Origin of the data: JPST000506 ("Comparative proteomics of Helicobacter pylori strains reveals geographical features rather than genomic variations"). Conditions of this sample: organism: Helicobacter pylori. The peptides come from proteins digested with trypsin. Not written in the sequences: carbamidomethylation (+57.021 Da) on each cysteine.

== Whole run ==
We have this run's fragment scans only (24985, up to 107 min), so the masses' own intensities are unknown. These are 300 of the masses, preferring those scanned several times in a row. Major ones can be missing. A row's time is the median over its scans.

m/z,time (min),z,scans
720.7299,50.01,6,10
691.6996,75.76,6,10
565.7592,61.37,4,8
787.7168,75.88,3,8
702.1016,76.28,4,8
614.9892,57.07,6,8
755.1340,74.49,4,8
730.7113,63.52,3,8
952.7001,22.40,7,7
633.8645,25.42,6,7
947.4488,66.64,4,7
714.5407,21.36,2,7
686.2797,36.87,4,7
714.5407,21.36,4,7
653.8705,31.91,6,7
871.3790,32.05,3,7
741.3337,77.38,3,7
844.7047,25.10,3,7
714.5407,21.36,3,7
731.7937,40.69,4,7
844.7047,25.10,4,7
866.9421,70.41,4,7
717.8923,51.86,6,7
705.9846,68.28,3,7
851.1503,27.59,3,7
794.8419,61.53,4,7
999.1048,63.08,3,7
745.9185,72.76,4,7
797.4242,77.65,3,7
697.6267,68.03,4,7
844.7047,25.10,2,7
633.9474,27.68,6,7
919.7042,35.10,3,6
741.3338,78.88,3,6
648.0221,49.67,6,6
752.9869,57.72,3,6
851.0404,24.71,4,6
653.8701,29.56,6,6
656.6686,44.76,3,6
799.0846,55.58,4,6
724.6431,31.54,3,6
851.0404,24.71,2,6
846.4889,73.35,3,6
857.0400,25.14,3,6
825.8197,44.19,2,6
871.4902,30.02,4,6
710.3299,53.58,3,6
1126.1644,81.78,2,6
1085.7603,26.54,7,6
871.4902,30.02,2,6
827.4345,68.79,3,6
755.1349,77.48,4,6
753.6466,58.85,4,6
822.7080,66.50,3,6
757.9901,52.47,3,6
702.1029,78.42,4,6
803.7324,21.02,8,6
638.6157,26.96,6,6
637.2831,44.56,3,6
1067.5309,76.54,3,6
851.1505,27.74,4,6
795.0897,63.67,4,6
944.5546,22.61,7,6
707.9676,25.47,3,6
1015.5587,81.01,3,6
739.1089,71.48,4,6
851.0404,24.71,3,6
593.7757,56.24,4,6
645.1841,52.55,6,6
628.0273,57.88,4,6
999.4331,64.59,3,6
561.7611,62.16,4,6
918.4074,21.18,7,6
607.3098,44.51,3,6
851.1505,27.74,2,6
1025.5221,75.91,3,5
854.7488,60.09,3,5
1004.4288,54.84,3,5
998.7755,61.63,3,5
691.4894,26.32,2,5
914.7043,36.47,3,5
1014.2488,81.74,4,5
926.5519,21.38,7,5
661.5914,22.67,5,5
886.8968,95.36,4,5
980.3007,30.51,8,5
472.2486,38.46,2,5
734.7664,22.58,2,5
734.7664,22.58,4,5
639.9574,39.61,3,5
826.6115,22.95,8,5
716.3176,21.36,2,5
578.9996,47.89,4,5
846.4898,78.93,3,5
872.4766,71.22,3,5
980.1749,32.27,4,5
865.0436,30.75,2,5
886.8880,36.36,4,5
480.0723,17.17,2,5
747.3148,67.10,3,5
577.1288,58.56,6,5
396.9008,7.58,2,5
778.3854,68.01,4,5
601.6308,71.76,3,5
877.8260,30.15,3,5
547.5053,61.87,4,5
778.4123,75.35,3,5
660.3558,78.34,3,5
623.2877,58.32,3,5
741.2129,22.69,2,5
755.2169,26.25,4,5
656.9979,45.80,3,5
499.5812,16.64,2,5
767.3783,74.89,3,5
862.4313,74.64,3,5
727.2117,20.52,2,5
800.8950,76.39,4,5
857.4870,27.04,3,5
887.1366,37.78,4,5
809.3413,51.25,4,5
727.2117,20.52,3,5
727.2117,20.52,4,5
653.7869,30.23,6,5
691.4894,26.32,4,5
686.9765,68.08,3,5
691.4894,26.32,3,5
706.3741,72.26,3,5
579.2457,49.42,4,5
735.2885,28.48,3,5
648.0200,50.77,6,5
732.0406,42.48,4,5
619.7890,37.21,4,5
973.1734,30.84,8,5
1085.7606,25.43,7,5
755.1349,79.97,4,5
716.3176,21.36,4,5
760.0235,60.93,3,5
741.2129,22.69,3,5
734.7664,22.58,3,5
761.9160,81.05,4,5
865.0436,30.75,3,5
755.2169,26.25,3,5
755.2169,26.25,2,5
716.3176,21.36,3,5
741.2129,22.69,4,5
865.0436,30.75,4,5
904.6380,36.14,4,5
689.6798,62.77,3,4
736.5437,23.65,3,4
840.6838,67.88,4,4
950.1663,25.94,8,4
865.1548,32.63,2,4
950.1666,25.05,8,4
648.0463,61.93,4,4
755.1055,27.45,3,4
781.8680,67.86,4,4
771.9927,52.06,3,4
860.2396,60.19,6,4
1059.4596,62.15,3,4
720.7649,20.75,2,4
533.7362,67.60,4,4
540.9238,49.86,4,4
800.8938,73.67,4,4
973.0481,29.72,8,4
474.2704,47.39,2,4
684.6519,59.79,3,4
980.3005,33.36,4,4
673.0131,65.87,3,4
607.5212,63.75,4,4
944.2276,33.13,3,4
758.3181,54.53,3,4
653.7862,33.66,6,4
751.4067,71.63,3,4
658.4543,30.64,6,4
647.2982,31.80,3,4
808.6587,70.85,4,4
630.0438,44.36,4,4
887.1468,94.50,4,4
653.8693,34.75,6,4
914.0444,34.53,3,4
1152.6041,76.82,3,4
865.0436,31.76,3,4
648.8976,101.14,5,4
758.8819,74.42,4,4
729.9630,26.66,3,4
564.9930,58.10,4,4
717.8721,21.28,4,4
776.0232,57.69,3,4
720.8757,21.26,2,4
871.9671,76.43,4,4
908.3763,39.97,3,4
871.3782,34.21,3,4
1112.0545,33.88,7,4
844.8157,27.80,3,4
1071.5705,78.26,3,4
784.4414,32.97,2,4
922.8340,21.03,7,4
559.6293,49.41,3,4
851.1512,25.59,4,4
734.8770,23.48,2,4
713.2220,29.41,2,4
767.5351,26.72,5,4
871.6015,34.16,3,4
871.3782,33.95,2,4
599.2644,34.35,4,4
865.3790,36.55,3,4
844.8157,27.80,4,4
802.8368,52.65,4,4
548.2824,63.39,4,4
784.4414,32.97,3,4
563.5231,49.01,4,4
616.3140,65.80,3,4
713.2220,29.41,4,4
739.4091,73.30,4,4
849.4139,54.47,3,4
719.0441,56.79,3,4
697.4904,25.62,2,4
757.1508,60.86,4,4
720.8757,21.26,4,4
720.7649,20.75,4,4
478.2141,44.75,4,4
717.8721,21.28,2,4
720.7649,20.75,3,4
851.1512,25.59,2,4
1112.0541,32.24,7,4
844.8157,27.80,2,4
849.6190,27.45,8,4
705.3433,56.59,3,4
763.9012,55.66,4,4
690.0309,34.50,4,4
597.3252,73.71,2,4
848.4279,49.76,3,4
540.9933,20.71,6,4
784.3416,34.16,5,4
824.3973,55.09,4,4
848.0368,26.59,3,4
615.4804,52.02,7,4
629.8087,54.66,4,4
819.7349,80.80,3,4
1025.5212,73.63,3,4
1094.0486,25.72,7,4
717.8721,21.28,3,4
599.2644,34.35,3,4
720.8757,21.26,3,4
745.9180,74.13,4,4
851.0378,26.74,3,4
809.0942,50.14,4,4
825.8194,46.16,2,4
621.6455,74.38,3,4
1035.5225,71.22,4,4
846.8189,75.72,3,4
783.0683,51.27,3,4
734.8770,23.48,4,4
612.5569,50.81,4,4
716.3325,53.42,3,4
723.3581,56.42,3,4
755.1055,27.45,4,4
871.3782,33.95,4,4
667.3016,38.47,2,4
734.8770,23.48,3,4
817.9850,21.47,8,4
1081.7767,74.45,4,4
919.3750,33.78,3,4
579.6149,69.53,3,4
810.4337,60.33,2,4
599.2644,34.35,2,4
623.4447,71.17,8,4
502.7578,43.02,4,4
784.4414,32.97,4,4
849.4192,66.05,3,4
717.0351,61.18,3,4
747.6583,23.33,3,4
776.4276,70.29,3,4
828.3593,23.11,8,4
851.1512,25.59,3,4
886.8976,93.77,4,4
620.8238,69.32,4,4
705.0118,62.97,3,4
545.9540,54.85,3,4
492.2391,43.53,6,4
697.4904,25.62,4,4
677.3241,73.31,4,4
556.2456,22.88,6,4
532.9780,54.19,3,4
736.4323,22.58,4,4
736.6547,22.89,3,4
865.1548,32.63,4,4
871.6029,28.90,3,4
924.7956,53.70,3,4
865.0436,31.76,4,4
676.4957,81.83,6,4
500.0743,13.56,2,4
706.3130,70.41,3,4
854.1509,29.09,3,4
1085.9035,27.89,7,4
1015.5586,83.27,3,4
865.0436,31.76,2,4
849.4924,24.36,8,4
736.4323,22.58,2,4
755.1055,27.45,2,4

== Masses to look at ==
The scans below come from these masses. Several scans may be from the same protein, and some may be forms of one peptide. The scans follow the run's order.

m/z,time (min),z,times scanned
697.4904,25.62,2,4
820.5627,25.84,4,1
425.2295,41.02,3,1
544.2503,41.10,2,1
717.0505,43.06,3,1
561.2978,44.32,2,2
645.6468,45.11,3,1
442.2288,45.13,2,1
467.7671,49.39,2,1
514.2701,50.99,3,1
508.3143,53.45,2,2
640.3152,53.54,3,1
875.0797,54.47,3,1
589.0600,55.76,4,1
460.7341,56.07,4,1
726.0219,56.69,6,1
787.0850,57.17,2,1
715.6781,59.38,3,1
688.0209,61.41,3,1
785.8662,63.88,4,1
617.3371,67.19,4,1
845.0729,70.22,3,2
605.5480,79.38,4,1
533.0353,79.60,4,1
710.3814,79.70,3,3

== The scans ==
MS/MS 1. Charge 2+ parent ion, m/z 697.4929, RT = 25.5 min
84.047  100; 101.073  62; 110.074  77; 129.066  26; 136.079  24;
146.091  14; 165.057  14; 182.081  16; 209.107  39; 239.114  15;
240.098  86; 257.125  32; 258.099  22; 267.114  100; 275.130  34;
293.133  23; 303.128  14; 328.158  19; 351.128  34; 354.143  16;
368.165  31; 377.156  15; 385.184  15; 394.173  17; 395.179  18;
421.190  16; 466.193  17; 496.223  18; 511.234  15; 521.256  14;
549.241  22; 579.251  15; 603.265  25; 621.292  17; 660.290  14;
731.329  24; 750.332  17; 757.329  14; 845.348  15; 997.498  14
Sequence: no reliable match

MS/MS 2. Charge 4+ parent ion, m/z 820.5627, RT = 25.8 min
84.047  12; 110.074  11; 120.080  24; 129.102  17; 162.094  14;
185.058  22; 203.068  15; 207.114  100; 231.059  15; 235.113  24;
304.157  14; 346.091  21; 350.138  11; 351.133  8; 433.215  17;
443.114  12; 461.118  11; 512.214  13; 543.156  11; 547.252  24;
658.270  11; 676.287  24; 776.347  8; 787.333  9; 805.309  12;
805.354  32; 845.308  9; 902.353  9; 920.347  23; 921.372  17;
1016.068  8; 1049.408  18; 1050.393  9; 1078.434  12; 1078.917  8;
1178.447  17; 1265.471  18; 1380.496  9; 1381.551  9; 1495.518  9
Sequence: SFDDDDENSVSDSKKDDDSEEDEENEER (confidence 0.99)
Protein: a variant or close relative of RNA polymerase sigma factor RpoD (rpoD, P55993)
Peak annotations:
| m/z | ion |
|---|---|
| 84.047 | imm. E-H2O |
| 120.080 | imm. F |
| 185.058 | int. SD-H2O |
| 203.068 | int. SD |
| 207.114 | a2+ |
| 231.059 | int. DD |
| 235.113 | b2+ |
| 304.157 | y2+ |
| 346.091 | int. DDD |
| 350.138 | b3+ |
| 433.215 | y3+ |
| 461.118 | int. DDDD |
| 547.252 | y4+ |
| 658.270 | y5-H2O+ |
| 676.287 | y5+ |
| 787.333 | y6-H2O+ |
| 805.354 | y6+ |
| 902.353 | y7-H2O+ |
| 920.347 | y7+ |
| 1049.408 | y8+ |
| 1078.434 | y18++ |
| 1178.447 | y9+ |
| 1265.471 | y10+ |
| 1380.496 | y11+ |
| 1495.518 | y12+ |

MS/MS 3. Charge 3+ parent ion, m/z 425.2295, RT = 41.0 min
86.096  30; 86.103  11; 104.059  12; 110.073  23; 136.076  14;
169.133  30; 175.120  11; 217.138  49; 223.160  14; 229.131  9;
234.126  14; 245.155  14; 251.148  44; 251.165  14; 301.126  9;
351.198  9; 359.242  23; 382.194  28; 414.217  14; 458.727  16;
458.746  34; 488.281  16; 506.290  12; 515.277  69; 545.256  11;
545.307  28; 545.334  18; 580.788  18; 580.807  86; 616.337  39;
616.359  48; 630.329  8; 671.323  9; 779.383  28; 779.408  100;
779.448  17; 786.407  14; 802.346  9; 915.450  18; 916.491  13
Sequence: LMLHYAGELAR (confidence 0.99)
Protein: Urease subunit alpha (ureA, Q9ZMZ4)
Peak annotations:
| m/z | ion |
|---|---|
| 86.096 | imm. L/I |
| 110.073 | imm. H |
| 136.076 | imm. Y |
| 175.120 | y1+ |
| 217.138 | a2+ |
| 223.160 | int. LH-CO |
| 229.131 | y2-NH3+ |
| 251.148 | int. LH |
| 301.126 | int. HY |
| 359.242 | y3+ |
| 382.194 | int. MLH |
| 414.217 | int. LHY |
| 458.727 | y8++ |
| 488.281 | y4+ |
| 506.290 | y9-H2O++ |
| 515.277 | y9++ |
| 545.256 | int. MLHY |
| 545.307 | y5+ |
| 580.807 | y10++ |
| 616.337 | y6+ |
| 779.408 | y7+ |
| 786.407 | b7+ |
| 915.450 | b8+ |
| 916.491 | y8+ |

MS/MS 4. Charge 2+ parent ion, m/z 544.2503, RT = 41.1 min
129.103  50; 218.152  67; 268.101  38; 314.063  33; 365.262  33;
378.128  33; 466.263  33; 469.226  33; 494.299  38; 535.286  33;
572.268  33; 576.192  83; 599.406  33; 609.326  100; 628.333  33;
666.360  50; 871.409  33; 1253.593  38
Sequence: ESDFDYLAK (confidence 0.99)
Protein: Insulinase family protein (HG562_03620, A0AAE7TSN3)
Peak annotations:
| m/z | ion |
|---|---|
| 129.103 | y1-H2O+ |
| 218.152 | y2+ |
| 378.128 | int. DFD |
| 494.299 | y4+ |
| 576.192 | b5-H2O+ |
| 609.326 | y5+ |
| 871.409 | y7+ |

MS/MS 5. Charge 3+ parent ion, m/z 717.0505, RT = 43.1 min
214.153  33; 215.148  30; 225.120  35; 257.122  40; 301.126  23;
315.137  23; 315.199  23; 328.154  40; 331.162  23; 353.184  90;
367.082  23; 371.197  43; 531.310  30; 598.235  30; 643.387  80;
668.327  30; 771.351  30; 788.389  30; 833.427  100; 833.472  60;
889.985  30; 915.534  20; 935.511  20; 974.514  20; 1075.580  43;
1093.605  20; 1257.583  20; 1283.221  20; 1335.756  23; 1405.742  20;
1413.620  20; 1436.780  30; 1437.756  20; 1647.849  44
Sequence: ELQITQTELQNAHPTLANK (confidence 0.90)
Protein: a variant or close relative of Thiaminase II (tenA, A0AAE7P8M3)
Peak annotations:
| m/z | ion |
|---|---|
| 215.148 | a2+ |
| 225.120 | b2-H2O+ |
| 331.162 | int. TQT |
| 353.184 | b3-H2O+ |
| 371.197 | b3+ |
| 643.387 | y6+ |
| 833.427 | y15++ |
| 833.472 | y8-H2O+ |
| 889.985 | y16++ |
| 1075.580 | y10-H2O+ |
| 1093.605 | y10+ |
| 1335.756 | y12+ |
| 1436.780 | y13+ |
| 1647.849 | y15-H2O+ |

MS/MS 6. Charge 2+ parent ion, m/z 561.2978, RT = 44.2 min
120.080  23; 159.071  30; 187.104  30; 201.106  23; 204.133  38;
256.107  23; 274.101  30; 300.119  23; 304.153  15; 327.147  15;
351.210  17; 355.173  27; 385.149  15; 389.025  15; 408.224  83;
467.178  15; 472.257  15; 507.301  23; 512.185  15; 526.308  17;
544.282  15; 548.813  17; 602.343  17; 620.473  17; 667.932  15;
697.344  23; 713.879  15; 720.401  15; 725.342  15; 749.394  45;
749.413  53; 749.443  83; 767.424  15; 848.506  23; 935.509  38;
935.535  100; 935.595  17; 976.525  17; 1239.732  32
Sequence: GESVELVGFGK (confidence 0.99)
Protein: DNA-binding protein HU (hup, Q9ZL08)
Peak annotations:
| m/z | ion |
|---|---|
| 120.080 | imm. F |
| 159.071 | a2+ |
| 187.104 | y2-NH3+ |
| 204.133 | y2+ |
| 274.101 | b3+ |
| 351.210 | y3+ |
| 355.173 | b4-H2O+ |
| 408.224 | y4+ |
| 507.301 | y5+ |
| 749.413 | y7+ |
| 848.506 | y8+ |
| 935.509 | y9+ |

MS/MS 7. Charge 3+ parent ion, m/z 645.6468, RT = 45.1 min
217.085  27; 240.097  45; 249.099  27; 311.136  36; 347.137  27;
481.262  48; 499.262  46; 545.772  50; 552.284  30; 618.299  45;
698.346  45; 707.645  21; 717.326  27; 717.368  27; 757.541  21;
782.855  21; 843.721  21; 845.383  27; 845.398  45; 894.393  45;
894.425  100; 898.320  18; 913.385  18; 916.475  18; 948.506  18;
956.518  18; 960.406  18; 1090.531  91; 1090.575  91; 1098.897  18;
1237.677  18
Sequence: EQLQAQM[+15.9949]PVFEDELNK (confidence 0.90)
Protein: ATP F0F1 synthase subunit B (HGK51_05410, A0ABD7CD05)
Peak annotations:
| m/z | ion |
|---|---|
| 240.097 | b2-H2O+ |
| 347.137 | int. AQM[+15.9949] |
| 499.262 | b4+ |
| 545.772 | y9++ |
| 552.284 | b5-H2O+ |
| 618.299 | y5+ |
| 698.346 | b6+ |
| 782.855 | y13++ |
| 845.383 | b7+ |
| 894.425 | y7+ |
| 1090.531 | y9+ |

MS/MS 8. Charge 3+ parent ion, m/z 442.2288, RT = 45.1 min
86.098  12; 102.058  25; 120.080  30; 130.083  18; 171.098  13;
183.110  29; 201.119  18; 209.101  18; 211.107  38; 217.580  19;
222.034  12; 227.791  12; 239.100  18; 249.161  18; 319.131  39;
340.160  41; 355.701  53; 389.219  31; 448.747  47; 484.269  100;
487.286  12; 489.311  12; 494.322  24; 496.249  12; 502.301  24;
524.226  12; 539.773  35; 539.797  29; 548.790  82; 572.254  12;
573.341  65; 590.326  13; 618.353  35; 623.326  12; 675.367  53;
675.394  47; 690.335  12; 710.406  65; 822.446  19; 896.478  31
Sequence: EVEAWHALVDR (confidence 0.99)
Protein: Small ribosomal subunit protein bS6 (rpsF, P56013)
Peak annotations:
| m/z | ion |
|---|---|
| 86.098 | imm. L/I |
| 102.058 | a1+ |
| 201.119 | a2+ |
| 211.107 | b2-H2O+ |
| 340.160 | b3-H2O+ |
| 355.701 | y6++ |
| 389.219 | y3+ |
| 448.747 | y7++ |
| 484.269 | y8++ |
| 502.301 | y4+ |
| 524.226 | int. EAWH |
| 539.773 | y9-H2O++ |
| 548.790 | y9++ |
| 573.341 | y5+ |
| 710.406 | y6+ |
| 896.478 | y7+ |

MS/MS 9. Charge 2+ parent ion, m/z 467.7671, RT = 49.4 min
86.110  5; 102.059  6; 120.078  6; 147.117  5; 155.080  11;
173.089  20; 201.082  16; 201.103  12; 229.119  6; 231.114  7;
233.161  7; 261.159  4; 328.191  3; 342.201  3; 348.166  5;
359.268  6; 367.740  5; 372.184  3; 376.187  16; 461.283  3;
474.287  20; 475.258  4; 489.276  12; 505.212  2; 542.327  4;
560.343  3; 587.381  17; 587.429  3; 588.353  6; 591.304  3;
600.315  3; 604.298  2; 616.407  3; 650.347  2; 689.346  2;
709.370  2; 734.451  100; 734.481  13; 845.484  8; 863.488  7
Sequence: AEFIDLVK (confidence 0.99)
Protein: DNA-binding protein HU (hup, Q9ZL08)
Peak annotations:
| m/z | ion |
|---|---|
| 120.078 | imm. F |
| 147.117 | y1+ |
| 173.089 | a2+ |
| 201.082 | b2+ |
| 229.119 | int. ID |
| 261.159 | int. FI |
| 328.191 | int. DLV |
| 342.201 | int. IDL |
| 348.166 | b3+ |
| 359.268 | y3+ |
| 367.740 | y6++ |
| 376.187 | int. FID |
| 474.287 | y4+ |
| 489.276 | int. FIDL |
| 587.381 | y5+ |
| 689.346 | b6+ |
| 734.451 | y6+ |
| 845.484 | y7-H2O+ |
| 863.488 | y7+ |

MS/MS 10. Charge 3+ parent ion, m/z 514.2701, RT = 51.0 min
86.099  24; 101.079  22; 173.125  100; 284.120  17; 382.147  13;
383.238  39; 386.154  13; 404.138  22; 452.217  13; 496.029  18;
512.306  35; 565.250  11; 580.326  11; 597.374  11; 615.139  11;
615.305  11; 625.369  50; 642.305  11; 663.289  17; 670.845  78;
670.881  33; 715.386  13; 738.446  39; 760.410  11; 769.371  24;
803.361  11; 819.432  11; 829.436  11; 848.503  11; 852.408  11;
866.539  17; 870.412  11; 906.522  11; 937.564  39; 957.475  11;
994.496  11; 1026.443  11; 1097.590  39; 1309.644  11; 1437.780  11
Sequence: TVGWCAQLLEHVK (confidence 0.99)
Protein: Citrate synthase (gltA, Q9ZN37)
Peak annotations:
| m/z | ion |
|---|---|
| 86.099 | imm. L/I |
| 173.125 | a2+ |
| 383.238 | y3+ |
| 404.138 | int. GWC |
| 512.306 | y4+ |
| 625.369 | y5+ |
| 670.845 | y11++ |
| 738.446 | y6+ |
| 803.361 | b7+ |
| 848.503 | y7-H2O+ |
| 866.539 | y7+ |
| 937.564 | y8+ |
| 1097.590 | y9+ |

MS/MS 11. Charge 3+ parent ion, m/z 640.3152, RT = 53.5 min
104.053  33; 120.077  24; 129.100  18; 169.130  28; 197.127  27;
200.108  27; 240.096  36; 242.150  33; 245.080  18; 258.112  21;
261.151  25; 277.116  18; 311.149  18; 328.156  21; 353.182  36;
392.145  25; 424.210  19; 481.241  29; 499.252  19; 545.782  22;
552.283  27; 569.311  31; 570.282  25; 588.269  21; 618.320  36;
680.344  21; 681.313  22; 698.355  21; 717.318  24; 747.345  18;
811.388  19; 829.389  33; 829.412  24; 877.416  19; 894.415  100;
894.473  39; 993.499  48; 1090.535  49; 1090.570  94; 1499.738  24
Compared with scan 7, this peptide measures about 15.99 Da lighter. The peaks in common include that scan's b4+, b6+, y7+, y9+ and y9++. Moved by the same mass: that scan's b7+ to 829.389.
Sequence: EQLQAQMPVFEDELNK (confidence 0.99)
Protein: ATP F0F1 synthase subunit B (HGK51_05410, A0ABD7CD05)
Peak annotations:
| m/z | ion |
|---|---|
| 104.053 | imm. M |
| 129.100 | y1-H2O+ |
| 169.130 | int. PV-CO |
| 197.127 | int. PV |
| 200.108 | int. QA |
| 240.096 | b2-H2O+ |
| 242.150 | int. QL |
| 245.080 | int. ED |
| 258.112 | b2+ |
| 261.151 | y2+ |
| 277.116 | int. FE |
| 353.182 | b3-H2O+ |
| 392.145 | int. FED |
| 481.241 | b4-H2O+ |
| 499.252 | b4+ |
| 545.782 | y9++ |
| 552.283 | b5-H2O+ |
| 570.282 | b5+ |
| 588.269 | int. PVFED |
| 618.320 | y5+ |
| 680.344 | b6-H2O+ |
| 681.313 | b6-NH3+ |
| 698.355 | b6+ |
| 717.318 | int. PVFEDE |
| 747.345 | y6+ |
| 811.388 | b7-H2O+ |
| 829.389 | b7+ |
| 877.416 | y7-NH3+ |
| 894.415 | y7+ |
| 993.499 | y8+ |
| 1090.535 | y9+ |

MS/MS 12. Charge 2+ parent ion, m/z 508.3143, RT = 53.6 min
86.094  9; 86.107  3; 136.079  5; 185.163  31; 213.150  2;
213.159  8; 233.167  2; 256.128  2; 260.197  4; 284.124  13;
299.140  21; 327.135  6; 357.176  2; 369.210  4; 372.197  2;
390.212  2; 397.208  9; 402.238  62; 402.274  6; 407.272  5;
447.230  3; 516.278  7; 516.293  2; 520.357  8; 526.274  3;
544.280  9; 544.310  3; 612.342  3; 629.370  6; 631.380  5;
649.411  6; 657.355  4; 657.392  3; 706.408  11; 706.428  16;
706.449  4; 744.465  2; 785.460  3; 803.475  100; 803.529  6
Sequence: LVPGELFLK (confidence 0.99)
Protein: Urease subunit alpha (ureA, Q9ZMZ4)
Peak annotations:
| m/z | ion |
|---|---|
| 86.094 | imm. L/I |
| 185.163 | a2+ |
| 213.159 | b2+ |
| 260.197 | y2+ |
| 284.124 | int. PGE |
| 372.197 | int. ELF-H2O |
| 390.212 | int. ELF |
| 397.208 | int. PGEL |
| 402.238 | y7++ |
| 407.272 | y3+ |
| 447.230 | int. GELF |
| 520.357 | y4+ |
| 544.280 | int. PGELF |
| 631.380 | y5-H2O+ |
| 649.411 | y5+ |
| 706.408 | y6+ |
| 785.460 | y7-H2O+ |
| 803.475 | y7+ |

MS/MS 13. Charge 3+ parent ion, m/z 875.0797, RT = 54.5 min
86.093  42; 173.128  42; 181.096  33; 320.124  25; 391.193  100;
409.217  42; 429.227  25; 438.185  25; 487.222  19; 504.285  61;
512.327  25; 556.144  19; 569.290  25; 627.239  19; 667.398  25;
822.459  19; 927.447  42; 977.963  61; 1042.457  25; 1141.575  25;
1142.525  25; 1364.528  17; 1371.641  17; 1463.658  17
Sequence: EPISLETPVGNDDDGKFGDFVEDK (confidence 0.90)
Protein: RNA polymerase sigma factor RpoD (rpoD, P55993)
Peak annotations:
| m/z | ion |
|---|---|
| 391.193 | y3+ |
| 409.217 | b4-H2O+ |
| 927.447 | y17++ |
| 977.963 | y18++ |
| 1042.457 | y19++ |
| 1141.575 | y10+ |
| 1142.525 | y21++ |
| 1371.641 | y12+ |

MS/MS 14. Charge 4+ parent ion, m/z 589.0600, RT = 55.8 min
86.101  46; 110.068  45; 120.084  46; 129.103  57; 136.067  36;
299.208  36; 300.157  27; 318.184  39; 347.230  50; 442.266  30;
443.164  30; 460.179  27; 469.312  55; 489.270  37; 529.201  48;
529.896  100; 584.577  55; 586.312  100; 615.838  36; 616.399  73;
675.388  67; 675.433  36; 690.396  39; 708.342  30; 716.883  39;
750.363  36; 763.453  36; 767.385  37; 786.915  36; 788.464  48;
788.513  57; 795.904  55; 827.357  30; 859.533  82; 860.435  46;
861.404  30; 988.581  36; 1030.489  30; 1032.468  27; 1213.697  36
Sequence: GKIGIFFGTDSGNAEAIAEKISK (confidence 0.99)
Protein: Flavodoxin (HG562_05655, A0A086RPY4)
Peak annotations:
| m/z | ion |
|---|---|
| 120.084 | imm. F |
| 129.103 | y1-H2O+ |
| 299.208 | b3+ |
| 318.184 | int. GIF |
| 347.230 | y3+ |
| 442.266 | int. IAEK |
| 469.312 | b5+ |
| 584.577 | prec-H2O++++ |
| 615.838 | y12++ |
| 616.399 | b6+ |
| 675.388 | y6+ |
| 708.342 | y14-NH3++ |
| 716.883 | y14++ |
| 763.453 | b7+ |
| 767.385 | y15++ |
| 786.915 | y16-H2O++ |
| 788.464 | y7+ |
| 795.904 | y16++ |
| 859.533 | y8+ |
| 860.435 | y17-H2O++ |
| 988.581 | y9+ |

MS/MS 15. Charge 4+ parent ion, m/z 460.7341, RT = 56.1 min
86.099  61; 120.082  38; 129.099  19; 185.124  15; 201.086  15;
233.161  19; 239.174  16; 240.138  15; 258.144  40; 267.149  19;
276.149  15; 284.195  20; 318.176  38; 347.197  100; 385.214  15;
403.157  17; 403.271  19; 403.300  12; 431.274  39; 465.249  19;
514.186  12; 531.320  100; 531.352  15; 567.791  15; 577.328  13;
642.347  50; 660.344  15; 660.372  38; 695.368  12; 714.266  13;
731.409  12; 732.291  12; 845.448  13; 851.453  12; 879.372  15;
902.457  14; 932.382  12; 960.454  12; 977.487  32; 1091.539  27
Sequence: IGIFFGTDSGNAEAIAEK (confidence 0.99)
Protein: Flavodoxin (HG562_05655, A0A086RPY4)
Peak annotations:
| m/z | ion |
|---|---|
| 86.099 | imm. L/I |
| 120.082 | imm. F |
| 201.086 | int. AE |
| 258.144 | y2-H2O+ |
| 276.149 | y2+ |
| 284.195 | b3+ |
| 347.197 | y3+ |
| 385.214 | int. AEAI |
| 403.271 | a4+ |
| 431.274 | b4+ |
| 465.249 | int. GIFF |
| 531.320 | y5+ |
| 642.347 | y6-H2O+ |
| 660.344 | y6+ |
| 731.409 | y7+ |
| 845.448 | y8+ |
| 851.453 | b8+ |
| 902.457 | y9+ |
| 977.487 | b10-H2O+ |
| 1091.539 | b11-H2O+ |

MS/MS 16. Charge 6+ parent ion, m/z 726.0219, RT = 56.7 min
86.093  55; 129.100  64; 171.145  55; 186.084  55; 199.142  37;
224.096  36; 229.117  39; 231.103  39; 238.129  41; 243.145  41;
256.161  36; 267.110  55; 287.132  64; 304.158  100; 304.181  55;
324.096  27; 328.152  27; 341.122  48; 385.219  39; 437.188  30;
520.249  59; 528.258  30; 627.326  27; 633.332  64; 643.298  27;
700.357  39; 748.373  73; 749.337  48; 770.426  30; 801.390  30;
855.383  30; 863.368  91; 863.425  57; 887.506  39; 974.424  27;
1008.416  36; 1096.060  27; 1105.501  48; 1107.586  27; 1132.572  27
Sequence: VVGQTPTDGYHFEASKAVEGGKFVGLVIDEDNQDDLTDER (confidence 0.60)
Protein: Flavodoxin (HG562_05655, A0A086RPY4), if the peptide is right
Peak annotations:
| m/z | ion |
|---|---|
| 171.145 | a2+ |
| 199.142 | b2+ |
| 243.145 | int. GGK |
| 256.161 | b3+ |
| 287.132 | y2-NH3+ |
| 304.158 | y2+ |
| 520.249 | y4+ |
| 633.332 | y5+ |
| 643.298 | b12-NH3++ |
| 748.373 | y6+ |
| 863.368 | y7+ |
| 974.424 | y8-NH3+ |
| 1105.501 | y9+ |

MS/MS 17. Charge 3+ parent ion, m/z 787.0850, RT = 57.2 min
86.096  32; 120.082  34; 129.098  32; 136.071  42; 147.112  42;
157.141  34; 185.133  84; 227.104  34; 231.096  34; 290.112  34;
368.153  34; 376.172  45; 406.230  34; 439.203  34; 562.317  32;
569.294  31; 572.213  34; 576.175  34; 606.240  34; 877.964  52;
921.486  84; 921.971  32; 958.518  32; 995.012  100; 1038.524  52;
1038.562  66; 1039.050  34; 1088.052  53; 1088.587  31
Sequence: AIVSFSGAYTESIRDVTGVASTK (confidence 0.90)
Protein: Cell division protein FtsA (ftsA, A0AAE7TR08)
Peak annotations:
| m/z | ion |
|---|---|
| 86.096 | imm. L/I |
| 120.082 | imm. F |
| 147.112 | y1+ |
| 157.141 | a2+ |
| 185.133 | b2+ |
| 231.096 | int. TE |
| 406.230 | y4+ |
| 562.317 | y6+ |
| 877.964 | y17++ |
| 921.486 | y18++ |
| 995.012 | y19++ |
| 1038.524 | y20++ |
| 1088.052 | y21++ |

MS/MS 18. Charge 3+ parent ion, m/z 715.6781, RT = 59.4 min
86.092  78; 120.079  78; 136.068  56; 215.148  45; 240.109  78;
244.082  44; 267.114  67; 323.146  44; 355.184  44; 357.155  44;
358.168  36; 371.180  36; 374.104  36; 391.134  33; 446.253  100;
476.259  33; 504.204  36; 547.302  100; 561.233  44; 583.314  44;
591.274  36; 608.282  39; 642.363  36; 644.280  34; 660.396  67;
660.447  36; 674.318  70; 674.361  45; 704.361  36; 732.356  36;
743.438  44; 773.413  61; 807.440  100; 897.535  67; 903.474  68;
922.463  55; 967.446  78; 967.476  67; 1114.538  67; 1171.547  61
Sequence: VACETLVSNGFCM[+15.9949]ITGELK (confidence 0.99)
Protein: S-adenosylmethionine synthase (metK, P56460)
Peak annotations:
| m/z | ion |
|---|---|
| 120.079 | imm. F |
| 358.168 | int. VSNG |
| 391.134 | int. CET |
| 446.253 | y4+ |
| 547.302 | y5+ |
| 561.233 | b5+ |
| 642.363 | y6-H2O+ |
| 660.396 | y6+ |
| 674.318 | b6+ |
| 743.438 | y7-CH4SO+ |
| 773.413 | b7+ |
| 807.440 | y7+ |
| 967.446 | y8+ |
| 1114.538 | y9+ |
| 1171.547 | y10+ |

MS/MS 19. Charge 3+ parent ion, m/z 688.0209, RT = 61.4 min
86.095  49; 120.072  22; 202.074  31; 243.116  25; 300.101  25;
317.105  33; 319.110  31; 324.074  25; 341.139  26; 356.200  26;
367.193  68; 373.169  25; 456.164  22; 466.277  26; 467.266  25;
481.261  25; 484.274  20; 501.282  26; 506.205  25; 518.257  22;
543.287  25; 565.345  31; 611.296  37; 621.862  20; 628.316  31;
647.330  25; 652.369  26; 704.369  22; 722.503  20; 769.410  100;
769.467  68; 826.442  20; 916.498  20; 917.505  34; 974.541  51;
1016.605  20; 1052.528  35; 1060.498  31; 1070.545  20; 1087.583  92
Sequence: GLSNQQYAINGFGFVVGYK (confidence 0.90)
Protein: Uncharacterized protein (BIZ48_00040, A0A086RS75)
Peak annotations:
| m/z | ion |
|---|---|
| 86.095 | imm. L/I |
| 356.200 | int. AING |
| 367.193 | y3+ |
| 466.277 | y4+ |
| 565.345 | y5+ |
| 611.296 | b6-NH3+ |
| 628.316 | b6+ |
| 769.410 | y7+ |
| 916.498 | y8+ |
| 1070.545 | y10-NH3+ |
| 1087.583 | y10+ |

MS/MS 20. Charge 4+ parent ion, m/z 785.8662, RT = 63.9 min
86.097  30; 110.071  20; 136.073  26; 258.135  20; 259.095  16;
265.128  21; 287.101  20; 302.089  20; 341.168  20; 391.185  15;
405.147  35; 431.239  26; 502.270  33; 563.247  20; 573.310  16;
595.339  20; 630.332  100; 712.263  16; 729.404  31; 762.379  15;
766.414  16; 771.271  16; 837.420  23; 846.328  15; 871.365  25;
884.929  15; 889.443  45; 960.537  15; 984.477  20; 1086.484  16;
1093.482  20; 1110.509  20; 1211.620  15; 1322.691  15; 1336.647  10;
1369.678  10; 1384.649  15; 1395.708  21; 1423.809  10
Sequence: DNGYIDGEFVLVESEHAAM[+15.9949]SACVGAAAAGGR (confidence 0.90)
Protein: 2-oxoacid:ferredoxin oxidoreductase subunit alpha (HGK51_05280, A0ABD7CCW7)
Peak annotations:
| m/z | ion |
|---|---|
| 86.097 | imm. L/I |
| 110.071 | imm. H |
| 136.073 | imm. Y |
| 287.101 | b3+ |
| 431.239 | y5+ |
| 502.270 | y6+ |
| 563.247 | b5+ |
| 573.310 | y7+ |
| 630.332 | y8+ |
| 729.404 | y9+ |
| 846.328 | b8-H2O+ |
| 889.443 | y10+ |
| 1093.482 | b10-NH3+ |
| 1110.509 | b10+ |
| 1336.647 | y15+ |

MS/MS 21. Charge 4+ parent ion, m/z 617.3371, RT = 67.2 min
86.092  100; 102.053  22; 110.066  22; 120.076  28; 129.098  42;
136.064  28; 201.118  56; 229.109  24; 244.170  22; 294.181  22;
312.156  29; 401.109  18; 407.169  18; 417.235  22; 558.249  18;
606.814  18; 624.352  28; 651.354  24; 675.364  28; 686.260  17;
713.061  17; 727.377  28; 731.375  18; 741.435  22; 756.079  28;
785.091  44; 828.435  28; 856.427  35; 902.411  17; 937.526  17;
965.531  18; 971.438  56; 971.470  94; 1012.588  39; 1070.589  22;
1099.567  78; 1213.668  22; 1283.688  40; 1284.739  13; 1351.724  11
Sequence: LSEIAAKVEEIALKDEYFIER (confidence 0.99)
Protein: Citrate synthase (gltA, Q9ZN37)
Peak annotations:
| m/z | ion |
|---|---|
| 102.053 | imm. E |
| 201.118 | b2+ |
| 312.156 | b3-H2O+ |
| 417.235 | y3+ |
| 606.814 | y9++ |
| 675.364 | y17+++ |
| 713.061 | y18+++ |
| 727.377 | y5+ |
| 756.079 | y19+++ |
| 785.091 | y20+++ |
| 856.427 | y6+ |
| 971.438 | y7+ |
| 1070.589 | b10+ |
| 1099.567 | y8+ |
| 1283.688 | y10+ |

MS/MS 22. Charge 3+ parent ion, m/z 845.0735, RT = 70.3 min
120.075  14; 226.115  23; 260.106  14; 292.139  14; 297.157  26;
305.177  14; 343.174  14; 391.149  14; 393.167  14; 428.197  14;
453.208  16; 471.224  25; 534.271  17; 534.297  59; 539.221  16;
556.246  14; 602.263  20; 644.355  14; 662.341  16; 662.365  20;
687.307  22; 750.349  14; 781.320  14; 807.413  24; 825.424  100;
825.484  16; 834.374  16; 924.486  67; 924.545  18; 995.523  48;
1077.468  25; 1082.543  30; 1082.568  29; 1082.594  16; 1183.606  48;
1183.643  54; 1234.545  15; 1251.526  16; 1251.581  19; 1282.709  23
Sequence: SSPAGAMGAMFNEVTSAVYQTQGTK (confidence 0.99)
Protein: 2-oxoacid:ferredoxin oxidoreductase subunit alpha (HGK51_05280, A0ABD7CCW7)
Peak annotations:
| m/z | ion |
|---|---|
| 260.106 | int. GAM |
| 297.157 | int. PAGA |
| 305.177 | y3+ |
| 343.174 | b4+ |
| 391.149 | int. MGAM |
| 393.167 | int. MFN |
| 428.197 | int. PAGAM |
| 453.208 | b6-H2O+ |
| 471.224 | b6+ |
| 534.297 | y5+ |
| 602.263 | b7+ |
| 644.355 | y6-H2O+ |
| 662.341 | y6+ |
| 807.413 | y7-H2O+ |
| 825.424 | y7+ |
| 924.486 | y8+ |
| 995.523 | y9+ |
| 1082.543 | y10+ |
| 1183.606 | y11+ |
| 1234.545 | b13-NH3+ |
| 1251.526 | b13+ |
| 1282.709 | y12+ |

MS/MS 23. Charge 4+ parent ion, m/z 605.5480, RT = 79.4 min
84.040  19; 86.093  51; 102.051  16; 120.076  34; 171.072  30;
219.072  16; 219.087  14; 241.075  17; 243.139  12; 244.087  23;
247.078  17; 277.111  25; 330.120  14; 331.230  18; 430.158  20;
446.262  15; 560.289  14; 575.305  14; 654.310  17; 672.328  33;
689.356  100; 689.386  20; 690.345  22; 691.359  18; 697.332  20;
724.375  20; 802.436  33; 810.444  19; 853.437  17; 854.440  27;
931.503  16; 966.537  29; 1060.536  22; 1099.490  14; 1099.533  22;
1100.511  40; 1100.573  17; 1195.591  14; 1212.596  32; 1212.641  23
Sequence: DMTIVHLCEIFEEINEDALK (confidence 0.99)
Protein: a variant or close relative of 2-oxoacid:ferredoxin oxidoreductase subunit alpha (HGK51_05280, A0ABD7CCW7)
Peak annotations:
| m/z | ion |
|---|---|
| 219.087 | a2+ |
| 243.139 | int. EI |
| 247.078 | b2+ |
| 330.120 | b3-H2O+ |
| 331.230 | y3+ |
| 430.158 | int. NEDA |
| 446.262 | y4+ |
| 560.289 | b5+ |
| 575.305 | y5+ |
| 672.328 | y6-NH3+ |
| 689.356 | y6+ |
| 691.359 | y17+++ |
| 697.332 | b6+ |
| 802.436 | y7+ |
| 810.444 | b7+ |
| 853.437 | y14-NH3++ |
| 931.503 | y8+ |
| 1060.536 | y9+ |
| 1099.490 | b9+ |
| 1212.596 | b10+ |

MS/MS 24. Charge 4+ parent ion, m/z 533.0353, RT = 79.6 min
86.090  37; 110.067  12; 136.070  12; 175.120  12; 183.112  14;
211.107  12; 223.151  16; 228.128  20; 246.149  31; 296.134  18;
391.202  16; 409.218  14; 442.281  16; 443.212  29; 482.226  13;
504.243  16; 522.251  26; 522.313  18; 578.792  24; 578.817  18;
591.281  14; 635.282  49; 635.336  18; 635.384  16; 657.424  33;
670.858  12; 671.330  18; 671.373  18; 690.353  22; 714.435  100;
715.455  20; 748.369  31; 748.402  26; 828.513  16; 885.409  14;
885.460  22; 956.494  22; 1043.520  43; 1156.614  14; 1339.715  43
Sequence: LNYVEAVALISAHIMEEAR (confidence 0.99)
Protein: Urease subunit alpha (ureA, Q9ZMZ4)
Peak annotations:
| m/z | ion |
|---|---|
| 175.120 | y1+ |
| 211.107 | b2-NH3+ |
| 228.128 | b2+ |
| 246.149 | y2+ |
| 296.134 | int. SAH |
| 391.202 | b3+ |
| 409.218 | int. ISAH |
| 443.212 | y7++ |
| 504.243 | y4+ |
| 522.251 | y9++ |
| 578.792 | y10++ |
| 635.282 | y5+ |
| 635.336 | y11++ |
| 670.858 | y12++ |
| 690.353 | b6+ |
| 748.369 | y6+ |
| 885.409 | y7+ |
| 956.494 | y8+ |
| 1043.520 | y9+ |
| 1156.614 | y10+ |

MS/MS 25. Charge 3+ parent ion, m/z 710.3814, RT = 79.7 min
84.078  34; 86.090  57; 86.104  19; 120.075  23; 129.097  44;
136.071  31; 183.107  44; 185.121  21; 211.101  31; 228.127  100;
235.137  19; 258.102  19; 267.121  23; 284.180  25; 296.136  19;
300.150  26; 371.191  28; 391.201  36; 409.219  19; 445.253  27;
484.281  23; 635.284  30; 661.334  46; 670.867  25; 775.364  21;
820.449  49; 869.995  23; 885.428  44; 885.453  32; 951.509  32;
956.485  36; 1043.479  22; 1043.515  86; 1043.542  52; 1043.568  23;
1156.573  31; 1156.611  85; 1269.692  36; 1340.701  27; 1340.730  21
The same neutral mass as scan 24, in a different charge state and at about the same time. The peaks in common include scan 24's b2+, b3+, y5+, y7+, y8+ and y12++.
Sequence: LNYVEAVALISAHIMEEAR (confidence 0.99)
Protein: Urease subunit alpha (ureA, Q9ZMZ4)
Peak annotations:
| m/z | ion |
|---|---|
| 211.101 | b2-NH3+ |
| 228.127 | b2+ |
| 296.136 | int. SAH |
| 371.191 | int. EAVA |
| 391.201 | b3+ |
| 409.219 | int. ISAH |
| 635.284 | y5+ |
| 670.867 | y12++ |
| 820.449 | y15++ |
| 869.995 | y16++ |
| 885.428 | y7+ |
| 951.509 | y17++ |
| 956.485 | y8+ |
| 1043.479 | y9+ |
| 1156.573 | y10+ |
| 1156.611 | b11-NH3+ |
| 1269.692 | y11+ |
| 1340.701 | y12+ |

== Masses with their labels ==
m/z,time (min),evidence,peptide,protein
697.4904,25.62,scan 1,unknown,-
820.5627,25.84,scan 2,SFDDDDENSVSDSKKDDDSEEDEENEER,a variant or close relative of rpoD
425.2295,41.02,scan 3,LMLHYAGELAR,ureA
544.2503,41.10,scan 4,ESDFDYLAK,Insulinase family protein (A0AAE7TSN3)
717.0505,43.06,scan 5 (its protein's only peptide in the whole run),ELQITQTELQNAHPTLANK,a variant or close relative of tenA (rests on one peptide)
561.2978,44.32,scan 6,GESVELVGFGK,hup
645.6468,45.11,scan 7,EQLQAQM[+15.9949]PVFEDELNK,ATP F0F1 synthase subunit B (A0ABD7CD05)
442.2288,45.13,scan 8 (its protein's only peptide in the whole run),EVEAWHALVDR,rpsF (rests on one peptide)
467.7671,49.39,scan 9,AEFIDLVK,hup
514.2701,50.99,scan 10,TVGWCAQLLEHVK,gltA
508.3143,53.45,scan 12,LVPGELFLK,ureA
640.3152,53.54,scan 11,EQLQAQMPVFEDELNK,ATP F0F1 synthase subunit B (A0ABD7CD05)
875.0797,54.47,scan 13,EPISLETPVGNDDDGKFGDFVEDK,rpoD
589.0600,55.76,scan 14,GKIGIFFGTDSGNAEAIAEKISK,Flavodoxin (A0A086RPY4)
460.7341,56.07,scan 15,IGIFFGTDSGNAEAIAEK,Flavodoxin (A0A086RPY4)
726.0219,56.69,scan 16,VVGQTPTDGYHFEASKAVEGGKFVGLVIDEDNQDDLTDER (uncertain),"Flavodoxin (A0A086RPY4), if the peptide is right"
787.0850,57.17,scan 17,AIVSFSGAYTESIRDVTGVASTK,ftsA
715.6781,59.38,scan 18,VACETLVSNGFCM[+15.9949]ITGELK,metK
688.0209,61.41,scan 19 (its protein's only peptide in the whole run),GLSNQQYAINGFGFVVGYK,Uncharacterized protein (A0A086RS75) (rests on one peptide)
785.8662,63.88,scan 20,DNGYIDGEFVLVESEHAAM[+15.9949]SACVGAAAAGGR,2-oxoacid:ferredoxin oxidoreductase subunit alpha (A0ABD7CCW7)
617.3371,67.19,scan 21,LSEIAAKVEEIALKDEYFIER,gltA
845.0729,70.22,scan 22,SSPAGAMGAMFNEVTSAVYQTQGTK,2-oxoacid:ferredoxin oxidoreductase subunit alpha (A0ABD7CCW7)
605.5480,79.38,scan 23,DMTIVHLCEIFEEINEDALK,a variant or close relative of 2-oxoacid:ferredoxin oxidoreductase subunit alpha (A0ABD7CCW7)
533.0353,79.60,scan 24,LNYVEAVALISAHIMEEAR,ureA
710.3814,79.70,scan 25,LNYVEAVALISAHIMEEAR,ureA

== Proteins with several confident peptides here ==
- Scans 2 and 13: 2 peptides of RNA polymerase sigma factor RpoD (rpoD, P55993) or of its close relatives.
- Scans 3, 12, 24 and 25: 3 peptides of Urease subunit alpha (ureA, Q9ZMZ4). These scans cover residues 11-21, 30-48 and 106-114 of its 238 residues.
- Scans 6 and 9: 2 peptides of DNA-binding protein HU (hup, Q9ZL08). These scans cover residues 4-11 and 40-50 of its 94 residues.
- Scans 10 and 21: 2 peptides of Citrate synthase (gltA, Q9ZN37). These scans cover residues 345-365 and 398-410 of its 426 residues.
- Scans 14 and 15: 2 peptides of Flavodoxin (HG562_05655, A0A086RPY4). These scans cover residues 2-24 of its 164 residues. Scan 16 may belong here too.
- Scans 20, 22 and 23: 3 peptides of 2-oxoacid:ferredoxin oxidoreductase subunit alpha (HGK51_05280, A0ABD7CCW7) or of its close relatives.